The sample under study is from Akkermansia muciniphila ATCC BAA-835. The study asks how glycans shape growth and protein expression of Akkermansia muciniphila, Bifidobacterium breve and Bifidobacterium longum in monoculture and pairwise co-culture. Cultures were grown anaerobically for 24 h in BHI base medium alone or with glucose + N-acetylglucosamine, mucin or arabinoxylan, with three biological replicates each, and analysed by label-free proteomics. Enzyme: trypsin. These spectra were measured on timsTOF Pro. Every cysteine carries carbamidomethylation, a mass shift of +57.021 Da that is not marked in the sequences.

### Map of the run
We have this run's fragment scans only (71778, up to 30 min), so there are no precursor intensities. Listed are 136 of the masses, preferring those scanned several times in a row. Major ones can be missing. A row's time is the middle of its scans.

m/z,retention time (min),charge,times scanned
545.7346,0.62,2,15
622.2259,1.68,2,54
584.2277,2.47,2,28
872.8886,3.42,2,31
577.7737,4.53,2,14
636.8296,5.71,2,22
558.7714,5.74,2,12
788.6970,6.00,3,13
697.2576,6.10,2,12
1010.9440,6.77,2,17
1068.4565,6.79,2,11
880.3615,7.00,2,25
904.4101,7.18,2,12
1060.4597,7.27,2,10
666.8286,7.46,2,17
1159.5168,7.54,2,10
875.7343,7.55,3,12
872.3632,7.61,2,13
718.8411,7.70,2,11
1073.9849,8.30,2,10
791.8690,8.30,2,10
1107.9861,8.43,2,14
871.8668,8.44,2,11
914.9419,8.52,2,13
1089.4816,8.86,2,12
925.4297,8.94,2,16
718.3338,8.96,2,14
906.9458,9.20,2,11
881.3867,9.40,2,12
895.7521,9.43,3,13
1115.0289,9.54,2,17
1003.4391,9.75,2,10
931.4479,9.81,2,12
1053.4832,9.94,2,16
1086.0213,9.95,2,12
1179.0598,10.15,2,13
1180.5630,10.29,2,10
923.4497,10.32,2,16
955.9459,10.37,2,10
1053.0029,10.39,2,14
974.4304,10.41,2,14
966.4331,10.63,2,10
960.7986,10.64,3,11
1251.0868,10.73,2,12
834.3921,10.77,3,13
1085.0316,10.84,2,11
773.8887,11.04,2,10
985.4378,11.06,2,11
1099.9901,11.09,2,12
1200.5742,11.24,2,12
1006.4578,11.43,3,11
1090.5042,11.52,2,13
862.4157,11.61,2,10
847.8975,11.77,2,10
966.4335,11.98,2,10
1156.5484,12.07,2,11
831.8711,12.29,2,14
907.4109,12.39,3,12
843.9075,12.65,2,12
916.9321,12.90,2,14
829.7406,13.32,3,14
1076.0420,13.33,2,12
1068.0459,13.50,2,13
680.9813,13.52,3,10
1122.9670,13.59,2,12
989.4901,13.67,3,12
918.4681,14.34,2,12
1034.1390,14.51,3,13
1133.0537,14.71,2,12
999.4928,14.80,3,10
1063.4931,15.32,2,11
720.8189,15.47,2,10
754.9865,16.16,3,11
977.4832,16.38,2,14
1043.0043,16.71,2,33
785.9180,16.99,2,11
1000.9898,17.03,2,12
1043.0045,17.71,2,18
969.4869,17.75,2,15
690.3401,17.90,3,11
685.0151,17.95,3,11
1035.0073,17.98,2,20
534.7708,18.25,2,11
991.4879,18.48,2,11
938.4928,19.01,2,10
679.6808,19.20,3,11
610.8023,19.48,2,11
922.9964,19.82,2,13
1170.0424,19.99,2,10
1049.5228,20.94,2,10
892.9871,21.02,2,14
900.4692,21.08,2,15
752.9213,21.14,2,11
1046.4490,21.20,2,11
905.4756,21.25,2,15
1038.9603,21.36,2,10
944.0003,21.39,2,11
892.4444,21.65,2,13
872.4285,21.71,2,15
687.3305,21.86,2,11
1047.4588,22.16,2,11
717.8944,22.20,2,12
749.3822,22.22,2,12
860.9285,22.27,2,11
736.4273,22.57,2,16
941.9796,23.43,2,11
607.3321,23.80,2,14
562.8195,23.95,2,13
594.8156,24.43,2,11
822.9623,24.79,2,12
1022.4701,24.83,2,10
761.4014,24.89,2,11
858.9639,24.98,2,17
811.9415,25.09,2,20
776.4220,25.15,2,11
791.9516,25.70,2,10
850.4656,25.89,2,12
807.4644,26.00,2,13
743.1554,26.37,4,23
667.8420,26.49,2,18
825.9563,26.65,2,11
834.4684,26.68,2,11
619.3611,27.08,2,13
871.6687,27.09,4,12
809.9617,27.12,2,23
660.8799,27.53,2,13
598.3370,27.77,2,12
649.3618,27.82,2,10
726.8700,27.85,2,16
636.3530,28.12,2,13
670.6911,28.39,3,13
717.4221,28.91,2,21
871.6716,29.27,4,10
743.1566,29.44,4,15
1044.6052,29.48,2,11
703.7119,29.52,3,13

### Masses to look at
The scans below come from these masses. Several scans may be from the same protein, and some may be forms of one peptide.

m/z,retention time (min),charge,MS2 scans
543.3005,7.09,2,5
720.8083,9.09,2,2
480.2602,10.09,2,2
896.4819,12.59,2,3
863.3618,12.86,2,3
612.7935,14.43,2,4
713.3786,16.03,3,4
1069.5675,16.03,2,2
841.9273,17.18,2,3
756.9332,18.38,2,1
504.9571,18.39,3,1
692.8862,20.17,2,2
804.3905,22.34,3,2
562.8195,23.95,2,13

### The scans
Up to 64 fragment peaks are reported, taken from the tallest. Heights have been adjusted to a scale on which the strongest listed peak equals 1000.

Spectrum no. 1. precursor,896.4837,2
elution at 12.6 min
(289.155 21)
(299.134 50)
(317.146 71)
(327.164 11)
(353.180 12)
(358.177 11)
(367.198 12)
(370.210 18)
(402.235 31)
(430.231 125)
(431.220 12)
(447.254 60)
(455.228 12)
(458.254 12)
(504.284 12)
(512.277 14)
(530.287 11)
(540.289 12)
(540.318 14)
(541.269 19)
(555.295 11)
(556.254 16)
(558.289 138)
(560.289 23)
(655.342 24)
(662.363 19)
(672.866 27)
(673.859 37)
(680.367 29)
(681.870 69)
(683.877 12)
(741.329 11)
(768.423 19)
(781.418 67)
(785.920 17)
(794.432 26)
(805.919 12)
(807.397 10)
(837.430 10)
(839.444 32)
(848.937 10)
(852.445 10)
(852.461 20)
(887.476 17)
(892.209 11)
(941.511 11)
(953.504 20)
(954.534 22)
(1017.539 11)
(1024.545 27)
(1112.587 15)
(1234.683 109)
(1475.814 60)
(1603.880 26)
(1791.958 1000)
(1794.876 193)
Sequence: STQIQPIATATPEHVAK
Posterior probability: 99%
Other possibilities: -
Annotation: 680.367 y6; 781.418 y7; 852.461 y8; 953.504 y9; 1024.545 y10; 1234.683 y12; 681.870 y13^2; 1475.814 y14; 1603.880 y15; 317.146 b3; 430.231 b4; 558.289 b5; 655.342 b6; 768.423 b7; 1112.587 b11; 662.363 y6-H2O; 672.866 y13-H2O^2; 299.134 b3-H2O; 541.269 b5-NH3; 289.155 a3; 402.235 a4; 887.476 precursor-H2O^2; 1791.958 precursor; 370.210 internal-QIQ

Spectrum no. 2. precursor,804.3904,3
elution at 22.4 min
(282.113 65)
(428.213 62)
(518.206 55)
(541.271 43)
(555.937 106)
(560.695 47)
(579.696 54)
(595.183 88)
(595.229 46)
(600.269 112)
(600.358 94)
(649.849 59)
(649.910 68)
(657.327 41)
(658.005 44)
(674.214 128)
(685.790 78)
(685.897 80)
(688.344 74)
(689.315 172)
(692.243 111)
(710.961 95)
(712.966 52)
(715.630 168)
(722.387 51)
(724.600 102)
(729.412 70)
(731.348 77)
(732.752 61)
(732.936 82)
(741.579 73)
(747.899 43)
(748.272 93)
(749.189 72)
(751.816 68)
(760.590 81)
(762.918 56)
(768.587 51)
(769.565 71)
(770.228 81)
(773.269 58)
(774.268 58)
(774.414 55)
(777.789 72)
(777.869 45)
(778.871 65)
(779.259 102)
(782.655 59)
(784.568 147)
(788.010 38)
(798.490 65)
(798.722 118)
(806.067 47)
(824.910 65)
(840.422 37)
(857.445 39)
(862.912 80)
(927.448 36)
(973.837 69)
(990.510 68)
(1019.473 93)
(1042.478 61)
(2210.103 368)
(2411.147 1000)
Sequence: NSPFLQGLPDEFELPSAHAEGR
Posterior probability: 60%
Other possibilities: -
Annotation: 777.869 y14^2; 862.912 y16^2; 2210.103 y20; 857.445 b8; 282.113 b3-NH3; 541.271 b5-H2O; 840.422 b8-NH3; 798.722 precursor-NH3^3; 2411.147 precursor

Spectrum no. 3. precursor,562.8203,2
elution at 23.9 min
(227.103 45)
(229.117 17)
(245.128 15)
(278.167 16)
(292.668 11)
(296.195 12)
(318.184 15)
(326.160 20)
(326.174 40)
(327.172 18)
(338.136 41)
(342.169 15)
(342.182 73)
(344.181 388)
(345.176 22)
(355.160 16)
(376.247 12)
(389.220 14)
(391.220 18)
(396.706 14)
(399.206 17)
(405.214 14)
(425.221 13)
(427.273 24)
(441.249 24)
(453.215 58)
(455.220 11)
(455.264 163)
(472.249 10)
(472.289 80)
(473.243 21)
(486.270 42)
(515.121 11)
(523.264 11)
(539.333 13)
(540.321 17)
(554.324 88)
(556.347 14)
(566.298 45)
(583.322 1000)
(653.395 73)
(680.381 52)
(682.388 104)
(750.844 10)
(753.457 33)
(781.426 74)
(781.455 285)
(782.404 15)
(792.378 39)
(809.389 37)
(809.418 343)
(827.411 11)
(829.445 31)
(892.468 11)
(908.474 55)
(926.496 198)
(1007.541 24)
Sequence: none found

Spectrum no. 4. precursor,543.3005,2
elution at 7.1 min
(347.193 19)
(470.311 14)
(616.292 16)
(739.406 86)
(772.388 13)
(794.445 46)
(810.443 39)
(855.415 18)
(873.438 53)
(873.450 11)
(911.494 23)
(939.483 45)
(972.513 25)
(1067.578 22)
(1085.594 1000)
Sequence: LVTRPGDAEK
Posterior probability: 99%
Other possibilities: -
Annotation: 347.193 y3; 616.292 y6; 772.388 y7; 873.438 y8; 972.513 y9; 470.311 b4; 739.406 b7; 810.443 b8; 939.483 b9; 855.415 y8-H2O; 911.494 a9; 1085.594 precursor

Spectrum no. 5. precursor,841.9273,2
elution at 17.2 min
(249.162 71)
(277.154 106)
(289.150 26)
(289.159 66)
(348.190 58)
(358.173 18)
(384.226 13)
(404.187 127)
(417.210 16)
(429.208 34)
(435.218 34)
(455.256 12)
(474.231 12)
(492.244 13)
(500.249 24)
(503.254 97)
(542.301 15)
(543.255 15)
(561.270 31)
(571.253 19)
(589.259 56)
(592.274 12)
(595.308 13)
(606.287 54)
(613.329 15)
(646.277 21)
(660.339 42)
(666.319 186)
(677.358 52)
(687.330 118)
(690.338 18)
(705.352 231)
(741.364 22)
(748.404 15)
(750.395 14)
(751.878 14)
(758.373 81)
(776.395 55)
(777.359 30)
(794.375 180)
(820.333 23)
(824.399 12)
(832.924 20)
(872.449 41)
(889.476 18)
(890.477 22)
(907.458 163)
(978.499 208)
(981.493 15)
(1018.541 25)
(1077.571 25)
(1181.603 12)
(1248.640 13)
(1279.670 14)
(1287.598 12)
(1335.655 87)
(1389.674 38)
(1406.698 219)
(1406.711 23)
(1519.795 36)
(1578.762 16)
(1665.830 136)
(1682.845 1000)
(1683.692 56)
Sequence: YLASGNVALQYVDNR
Posterior probability: 99%
Other possibilities: -
Annotation: 289.159 y2; 404.187 y3; 503.254 y4; 666.319 y5; 794.375 y6; 907.458 y7; 978.499 y8; 1077.571 y9; 1248.640 y11; 1335.655 y12; 1406.698 y13; 1519.795 y14; 277.154 b2; 348.190 b3; 435.218 b4; 492.244 b5; 606.287 b6; 705.352 b7; 776.395 b8; 889.476 b9; 1279.670 b12; 777.359 y6-NH3; 1389.674 y13-NH3; 751.878 y14-NH3^2; 417.210 b4-H2O; 474.231 b5-H2O; 589.259 b6-NH3; 758.373 b8-H2O; 872.449 b9-NH3; 249.162 a2; 677.358 a7; 832.924 precursor-H2O^2; 1682.845 precursor; 358.173 internal-SGNV

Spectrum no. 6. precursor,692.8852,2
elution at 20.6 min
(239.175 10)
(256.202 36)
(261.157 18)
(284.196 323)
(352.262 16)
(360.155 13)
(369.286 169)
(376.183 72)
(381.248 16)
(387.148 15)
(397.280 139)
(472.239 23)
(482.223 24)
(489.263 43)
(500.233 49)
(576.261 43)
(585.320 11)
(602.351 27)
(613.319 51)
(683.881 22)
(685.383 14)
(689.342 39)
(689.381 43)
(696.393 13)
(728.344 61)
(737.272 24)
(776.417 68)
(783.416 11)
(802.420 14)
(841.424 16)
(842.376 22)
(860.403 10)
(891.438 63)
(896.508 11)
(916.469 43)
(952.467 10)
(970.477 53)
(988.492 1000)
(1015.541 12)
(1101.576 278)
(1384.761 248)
Sequence: LGILPDSSLIDNK
Posterior probability: 99%
Other possibilities: -
Annotation: 261.157 y2; 376.183 y3; 489.263 y4; 602.351 y5; 689.381 y6; 776.417 y7; 891.438 y8; 988.492 y9; 1101.576 y10; 284.196 b3; 397.280 b4; 696.393 b7; 783.416 b8; 896.508 b9; 472.239 y4-NH3; 585.320 y5-NH3; 970.477 y9-H2O; 256.202 a3; 369.286 a4; 683.881 precursor-H2O^2; 1384.761 precursor; 381.248 internal-GILP; 387.148 internal-PDSS; 500.233 internal-PDSSL; 613.319 internal-PDSSLI

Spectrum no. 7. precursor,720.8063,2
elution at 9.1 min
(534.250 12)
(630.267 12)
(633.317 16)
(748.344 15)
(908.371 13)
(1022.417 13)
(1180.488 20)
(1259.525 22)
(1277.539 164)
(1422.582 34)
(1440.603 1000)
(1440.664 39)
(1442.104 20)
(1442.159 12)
Sequence: YPGTNCDVETER
Posterior probability: 99%
Other possibilities: -
Annotation: 534.250 y4; 633.317 y5; 748.344 y6; 908.371 y7; 1022.417 y8; 1180.488 y10; 1277.539 y11; 1259.525 y11-H2O; 630.267 y11-H2O^2; 1440.603 precursor

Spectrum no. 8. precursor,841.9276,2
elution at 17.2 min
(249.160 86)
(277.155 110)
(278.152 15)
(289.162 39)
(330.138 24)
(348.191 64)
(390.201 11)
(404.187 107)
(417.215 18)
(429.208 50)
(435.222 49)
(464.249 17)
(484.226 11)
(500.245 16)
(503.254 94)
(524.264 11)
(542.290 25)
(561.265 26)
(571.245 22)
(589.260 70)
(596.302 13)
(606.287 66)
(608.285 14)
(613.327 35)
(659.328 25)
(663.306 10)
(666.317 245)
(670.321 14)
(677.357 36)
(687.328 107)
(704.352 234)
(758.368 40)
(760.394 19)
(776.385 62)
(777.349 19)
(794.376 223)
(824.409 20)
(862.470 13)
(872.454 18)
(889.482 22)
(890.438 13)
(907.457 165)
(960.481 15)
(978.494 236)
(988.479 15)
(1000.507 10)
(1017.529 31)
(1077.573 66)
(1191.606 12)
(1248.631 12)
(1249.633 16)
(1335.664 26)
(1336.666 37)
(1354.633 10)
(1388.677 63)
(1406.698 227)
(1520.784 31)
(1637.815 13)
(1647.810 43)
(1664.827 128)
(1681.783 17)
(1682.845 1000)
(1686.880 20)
The same precursor as scan 5 and at about the same time. Recurring here: scan 5's y5, y6, y7, y8, y9, y11, y12 and y13.
Sequence: YLASGNVALQYVDNR
Posterior probability: 99%
Other possibilities: -
Annotation: 289.162 y2; 404.187 y3; 503.254 y4; 666.317 y5; 794.376 y6; 907.457 y7; 978.494 y8; 1077.573 y9; 1191.606 y10; 596.302 y10^2; 1248.631 y11; 1335.664 y12; 1406.698 y13; 760.394 y14^2; 277.155 b2; 348.191 b3; 435.222 b4; 606.287 b6; 776.385 b8; 889.482 b9; 1017.529 b10; 777.349 y6-NH3; 890.438 y7-NH3; 960.481 y8-H2O; 659.328 y12-H2O^2; 1388.677 y13-H2O; 417.215 b4-H2O; 589.260 b6-NH3; 758.368 b8-H2O; 872.454 b9-NH3; 1000.507 b10-NH3; 249.160 a2; 1682.845 precursor; 330.138 internal-ASGN; 1249.633 y11 iso1; 1336.666 y12 iso1

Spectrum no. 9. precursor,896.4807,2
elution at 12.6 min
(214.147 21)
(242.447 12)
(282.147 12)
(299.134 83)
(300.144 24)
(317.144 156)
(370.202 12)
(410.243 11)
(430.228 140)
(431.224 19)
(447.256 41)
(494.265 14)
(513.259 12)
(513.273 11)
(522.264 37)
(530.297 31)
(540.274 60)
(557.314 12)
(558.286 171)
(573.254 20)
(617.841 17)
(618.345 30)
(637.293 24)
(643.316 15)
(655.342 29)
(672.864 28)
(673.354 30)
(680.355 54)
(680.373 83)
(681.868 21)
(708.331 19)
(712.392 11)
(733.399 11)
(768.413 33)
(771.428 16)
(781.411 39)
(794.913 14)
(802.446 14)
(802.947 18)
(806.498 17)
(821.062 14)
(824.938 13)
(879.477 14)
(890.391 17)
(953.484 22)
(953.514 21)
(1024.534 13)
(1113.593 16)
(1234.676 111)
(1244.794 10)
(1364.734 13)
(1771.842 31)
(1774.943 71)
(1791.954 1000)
Same precursor as scan 1 and at about the same time. The peaks in common include scan 1's b6, b7, y6, y7, y9, y10, y12 and y13^2.
Sequence: STQIQPIATATPEHVAK
Posterior probability: 99%
Other possibilities: -
Annotation: 680.373 y6; 781.411 y7; 953.514 y9; 1024.534 y10; 1234.676 y12; 617.841 y12^2; 681.868 y13^2; 802.446 y15^2; 317.144 b3; 430.228 b4; 558.286 b5; 655.342 b6; 768.413 b7; 672.864 y13-H2O^2; 673.354 y13-NH3^2; 299.134 b3-H2O; 540.274 b5-H2O; 1791.954 precursor; 802.947 y15^2 iso1

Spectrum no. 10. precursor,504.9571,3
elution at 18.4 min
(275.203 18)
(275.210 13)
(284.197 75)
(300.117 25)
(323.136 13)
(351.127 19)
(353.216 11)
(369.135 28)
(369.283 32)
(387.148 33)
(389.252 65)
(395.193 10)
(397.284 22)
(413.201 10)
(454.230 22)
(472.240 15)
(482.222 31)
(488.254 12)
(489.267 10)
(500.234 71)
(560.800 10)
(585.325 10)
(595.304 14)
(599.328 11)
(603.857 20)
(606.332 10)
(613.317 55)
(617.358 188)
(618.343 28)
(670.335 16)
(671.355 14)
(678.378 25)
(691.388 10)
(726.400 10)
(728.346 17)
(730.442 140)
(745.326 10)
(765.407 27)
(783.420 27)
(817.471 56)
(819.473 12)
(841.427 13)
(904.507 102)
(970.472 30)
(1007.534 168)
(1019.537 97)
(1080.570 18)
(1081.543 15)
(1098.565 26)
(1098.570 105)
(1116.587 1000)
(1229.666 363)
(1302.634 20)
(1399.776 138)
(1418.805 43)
Against scan 6, this peptide measures about 128.09 Da heavier. The peaks in common include scan 6's b3, b4 and b8. Shifted by that mass: that scan's y2 to 389.252 (y3 here), y4 to 617.358 (y5 here), y5 to 730.442 (y6 here), y6 to 817.471 (y7 here), y7 to 904.507 (y8 here).
Sequence: LGILPDSSLIDNKK
Posterior probability: 99%
Other possibilities: -
Annotation: 275.210 y2; 389.252 y3; 617.358 y5; 730.442 y6; 817.471 y7; 904.507 y8; 1019.537 y9; 1116.587 y10; 1229.666 y11; 1399.776 y13; 284.197 b3; 397.284 b4; 783.420 b8; 1098.570 y10-H2O; 606.332 y11-H2O^2; 691.388 y13-H2O^2; 678.378 b7-H2O; 765.407 b8-H2O; 369.283 a4; 300.117 internal-PDS; 387.148 internal-PDSS; 413.201 internal-LPDS; 500.234 internal-PDSSL; 613.317 internal-PDSSLI

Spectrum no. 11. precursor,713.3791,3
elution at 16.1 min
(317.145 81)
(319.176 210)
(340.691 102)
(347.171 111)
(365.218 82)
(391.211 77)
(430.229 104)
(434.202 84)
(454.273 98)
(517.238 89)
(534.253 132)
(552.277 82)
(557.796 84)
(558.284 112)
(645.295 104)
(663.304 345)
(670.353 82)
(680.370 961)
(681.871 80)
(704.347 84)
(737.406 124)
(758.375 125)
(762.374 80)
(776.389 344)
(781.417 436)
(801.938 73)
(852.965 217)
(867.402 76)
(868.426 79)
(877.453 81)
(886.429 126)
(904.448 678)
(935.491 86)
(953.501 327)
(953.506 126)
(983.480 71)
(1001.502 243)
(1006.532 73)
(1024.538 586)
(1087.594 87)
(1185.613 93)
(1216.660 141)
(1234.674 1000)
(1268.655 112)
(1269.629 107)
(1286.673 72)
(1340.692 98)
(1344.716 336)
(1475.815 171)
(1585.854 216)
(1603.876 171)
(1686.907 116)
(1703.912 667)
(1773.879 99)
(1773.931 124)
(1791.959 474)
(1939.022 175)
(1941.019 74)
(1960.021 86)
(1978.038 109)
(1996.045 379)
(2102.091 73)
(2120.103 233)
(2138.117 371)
Compared with scan 1, the neutral mass is about 346.16 Da heavier. Shared peaks include scan 1's y6, y7, y9, y10, y12, y13^2, y14 and y15. Shifted by that mass: that scan's b3 to 663.304 (b7 here), b4 to 776.389 (b8 here), b5 to 904.448 (b9 here), b6 to 1001.502 (b10 here).
Sequence: AAGFSTQIQPIATATPEHVAK
Posterior probability: 99%
Other possibilities: -
Annotation: 454.273 y4; 680.370 y6; 340.691 y6^2; 781.417 y7; 391.211 y7^2; 953.506 y9; 1024.538 y10; 1234.674 y12; 681.871 y13^2; 1475.815 y14; 1603.876 y15; 852.965 y16^2; 1791.959 y17; 1939.022 y18; 1996.045 y19; 347.171 b4; 434.202 b5; 663.304 b7; 776.389 b8; 904.448 b9; 1001.502 b10; 1185.613 b12; 1286.673 b13; 935.491 y9-H2O; 1006.532 y10-H2O; 1216.660 y12-H2O; 1344.716 y13-H2O; 1585.854 y15-H2O; 1686.907 y16-H2O; 1773.931 y17-H2O; 1978.038 y19-H2O; 517.238 b6-H2O; 645.295 b7-H2O; 758.375 b8-H2O; 1268.655 b13-H2O; 1340.692 b14-NH3; 319.176 a4; 2138.117 precursor; 317.145 internal-STQ; 430.229 internal-STQI

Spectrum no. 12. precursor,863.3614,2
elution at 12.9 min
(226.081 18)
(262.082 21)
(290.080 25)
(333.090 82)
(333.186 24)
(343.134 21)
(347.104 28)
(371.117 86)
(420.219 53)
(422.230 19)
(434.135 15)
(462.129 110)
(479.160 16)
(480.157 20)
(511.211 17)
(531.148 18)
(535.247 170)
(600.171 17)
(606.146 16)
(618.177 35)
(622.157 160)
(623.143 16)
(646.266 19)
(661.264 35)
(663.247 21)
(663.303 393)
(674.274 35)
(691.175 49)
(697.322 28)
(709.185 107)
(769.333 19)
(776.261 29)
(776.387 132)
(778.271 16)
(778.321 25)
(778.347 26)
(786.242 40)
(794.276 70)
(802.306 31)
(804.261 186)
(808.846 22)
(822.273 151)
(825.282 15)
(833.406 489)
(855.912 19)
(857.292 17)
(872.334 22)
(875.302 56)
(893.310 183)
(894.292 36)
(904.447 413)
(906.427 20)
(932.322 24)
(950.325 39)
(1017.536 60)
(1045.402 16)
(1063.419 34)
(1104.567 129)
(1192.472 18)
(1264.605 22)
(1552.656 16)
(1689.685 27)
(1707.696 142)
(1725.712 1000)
Sequence: DGCECSIAGLQDSTGR
Posterior probability: 99%
Other possibilities: -
Annotation: 333.186 y3; 420.219 y4; 535.247 y5; 663.303 y6; 776.387 y7; 833.406 y8; 904.447 y9; 1017.536 y10; 1104.567 y11; 1264.605 y12; 697.322 y13^2; 333.090 b3; 462.129 b4; 622.157 b5; 709.185 b6; 822.273 b7; 893.310 b8; 950.325 b9; 1063.419 b10; 691.175 b6-H2O; 804.261 b7-H2O; 875.302 b8-H2O; 932.322 b9-H2O; 1045.402 b10-H2O; 434.135 a4; 794.276 a7; 1725.712 precursor; 262.082 internal-CE-CO; 290.080 internal-CE; 347.104 internal-GCE

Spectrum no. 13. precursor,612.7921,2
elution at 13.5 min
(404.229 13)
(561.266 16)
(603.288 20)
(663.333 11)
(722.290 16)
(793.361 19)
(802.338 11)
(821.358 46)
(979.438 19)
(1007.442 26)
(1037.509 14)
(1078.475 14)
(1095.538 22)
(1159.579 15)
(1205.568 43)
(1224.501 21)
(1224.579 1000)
Sequence: ERFECVWAK
Posterior probability: 90%
Other possibilities: -
Annotation: 404.229 y3; 663.333 y5; 1095.538 y8; 722.290 b5; 821.358 b6; 1007.442 b7; 1078.475 b8; 793.361 a6; 979.438 a7; 1224.579 precursor

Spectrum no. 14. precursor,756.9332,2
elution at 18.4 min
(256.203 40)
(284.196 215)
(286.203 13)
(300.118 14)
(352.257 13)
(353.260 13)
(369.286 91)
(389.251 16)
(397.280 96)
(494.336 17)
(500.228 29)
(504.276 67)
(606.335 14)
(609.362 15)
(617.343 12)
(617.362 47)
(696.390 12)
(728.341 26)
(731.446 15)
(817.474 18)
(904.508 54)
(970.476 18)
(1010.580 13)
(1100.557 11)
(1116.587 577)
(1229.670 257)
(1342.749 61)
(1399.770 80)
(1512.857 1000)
The same neutral mass as scan 10, at another charge and at about the same time. Shared peaks include scan 10's b4, y3, y5, y7, y8, y10, y11 and y13.
Sequence: LGILPDSSLIDNKK
Posterior probability: 99%
Other possibilities: -
Annotation: 389.251 y3; 504.276 y4; 617.362 y5; 817.474 y7; 904.508 y8; 1116.587 y10; 1229.670 y11; 1342.749 y12; 1399.770 y13; 284.196 b3; 397.280 b4; 494.336 b5; 609.362 b6; 696.390 b7; 606.335 y11-H2O^2; 256.203 a3; 369.286 a4; 1512.857 precursor; 300.118 internal-PDS

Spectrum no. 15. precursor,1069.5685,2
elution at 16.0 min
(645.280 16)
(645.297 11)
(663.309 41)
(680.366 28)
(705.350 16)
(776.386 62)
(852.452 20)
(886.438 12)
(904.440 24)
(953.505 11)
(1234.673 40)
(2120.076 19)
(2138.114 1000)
The same neutral mass as scan 11, in a different charge state and at about the same time. Recurring here: scan 11's b7, b8, b9, y6, y9 and y12.
Sequence: AAGFSTQIQPIATATPEHVAK
Posterior probability: 90%
Other possibilities: -
Annotation: 680.366 y6; 852.452 y8; 953.505 y9; 1234.673 y12; 663.309 b7; 776.386 b8; 904.440 b9; 645.297 b7-H2O; 886.438 b9-H2O; 2138.114 precursor

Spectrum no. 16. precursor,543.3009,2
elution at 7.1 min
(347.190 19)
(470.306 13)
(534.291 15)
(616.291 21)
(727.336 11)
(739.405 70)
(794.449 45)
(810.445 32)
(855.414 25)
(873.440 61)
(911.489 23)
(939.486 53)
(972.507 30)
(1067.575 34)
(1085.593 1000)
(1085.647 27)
Same precursor as scan 4 and at about the same time. The peaks in common include scan 4's b4, b7, b8, b9, y3, y6, y8 and y9.
Sequence: LVTRPGDAEK
Posterior probability: 99%
Other possibilities: -
Annotation: 347.190 y3; 616.291 y6; 873.440 y8; 972.507 y9; 470.306 b4; 739.405 b7; 810.445 b8; 939.486 b9; 911.489 a9; 534.291 precursor-H2O^2; 1085.593 precursor

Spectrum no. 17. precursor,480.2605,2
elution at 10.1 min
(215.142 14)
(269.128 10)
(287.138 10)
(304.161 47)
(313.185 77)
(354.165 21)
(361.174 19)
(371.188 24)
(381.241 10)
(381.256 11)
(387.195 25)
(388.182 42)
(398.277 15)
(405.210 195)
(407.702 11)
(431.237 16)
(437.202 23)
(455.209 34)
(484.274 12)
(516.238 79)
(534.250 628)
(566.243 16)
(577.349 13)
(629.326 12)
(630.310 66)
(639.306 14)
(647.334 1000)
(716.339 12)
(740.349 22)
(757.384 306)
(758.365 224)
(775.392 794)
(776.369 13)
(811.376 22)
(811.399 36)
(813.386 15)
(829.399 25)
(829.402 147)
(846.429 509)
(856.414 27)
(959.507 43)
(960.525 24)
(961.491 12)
Sequence: LAQLETER
Posterior probability: 98%
Other possibilities: -
Annotation: 304.161 y2; 405.210 y3; 534.250 y4; 647.334 y5; 775.392 y6; 846.429 y7; 313.185 b3; 387.195 y3-H2O; 388.182 y3-NH3; 516.238 y4-H2O; 629.326 y5-H2O; 630.310 y5-NH3; 757.384 y6-H2O; 758.365 y6-NH3; 829.402 y7-NH3; 959.507 precursor; 371.188 internal-QLE

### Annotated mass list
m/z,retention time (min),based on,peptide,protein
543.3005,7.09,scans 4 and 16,LVTRPGDAEK,Phosphoribosylformylglycinamidine synthase (B2UP03)
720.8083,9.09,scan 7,YPGTNCDVETER,Phosphoribosylformylglycinamidine synthase (B2UP03)
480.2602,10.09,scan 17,LAQLETER,Phosphoribosylformylglycinamidine synthase (B2UP03)
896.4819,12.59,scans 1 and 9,STQIQPIATATPEHVAK,Phosphoribosylformylglycinamidine synthase (B2UP03)
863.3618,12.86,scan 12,DGCECSIAGLQDSTGR,Phosphoribosylformylglycinamidine synthase (B2UP03)
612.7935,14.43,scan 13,ERFECVWAK,Phosphoribosylformylglycinamidine synthase (B2UP03)
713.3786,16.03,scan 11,AAGFSTQIQPIATATPEHVAK,Phosphoribosylformylglycinamidine synthase (B2UP03)
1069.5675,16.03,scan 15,AAGFSTQIQPIATATPEHVAK,Phosphoribosylformylglycinamidine synthase (B2UP03)
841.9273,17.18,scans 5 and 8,YLASGNVALQYVDNR,Phosphoribosylformylglycinamidine synthase (B2UP03)
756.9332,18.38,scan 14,LGILPDSSLIDNKK,Phosphoribosylformylglycinamidine synthase (B2UP03)
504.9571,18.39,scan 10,LGILPDSSLIDNKK,Phosphoribosylformylglycinamidine synthase (B2UP03)
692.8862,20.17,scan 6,LGILPDSSLIDNK,Phosphoribosylformylglycinamidine synthase (B2UP03)
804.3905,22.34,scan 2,NSPFLQGLPDEFELPSAHAEGR (uncertain),"Phosphoribosylformylglycinamidine synthase (B2UP03), if the peptide is right"
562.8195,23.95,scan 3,not assigned,-

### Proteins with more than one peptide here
- Scans 1, 4, 5, 6, 7, 8, 9, 10, 11, 12, 13, 14, 15, 16 and 17: 10 peptides of Phosphoribosylformylglycinamidine synthase (Amuc_0535, B2UP03). These scans cover residues 9-20, 24-44, 65-72, 101-123 and 152-192 of its 235 residues. Scan 2 may belong here too.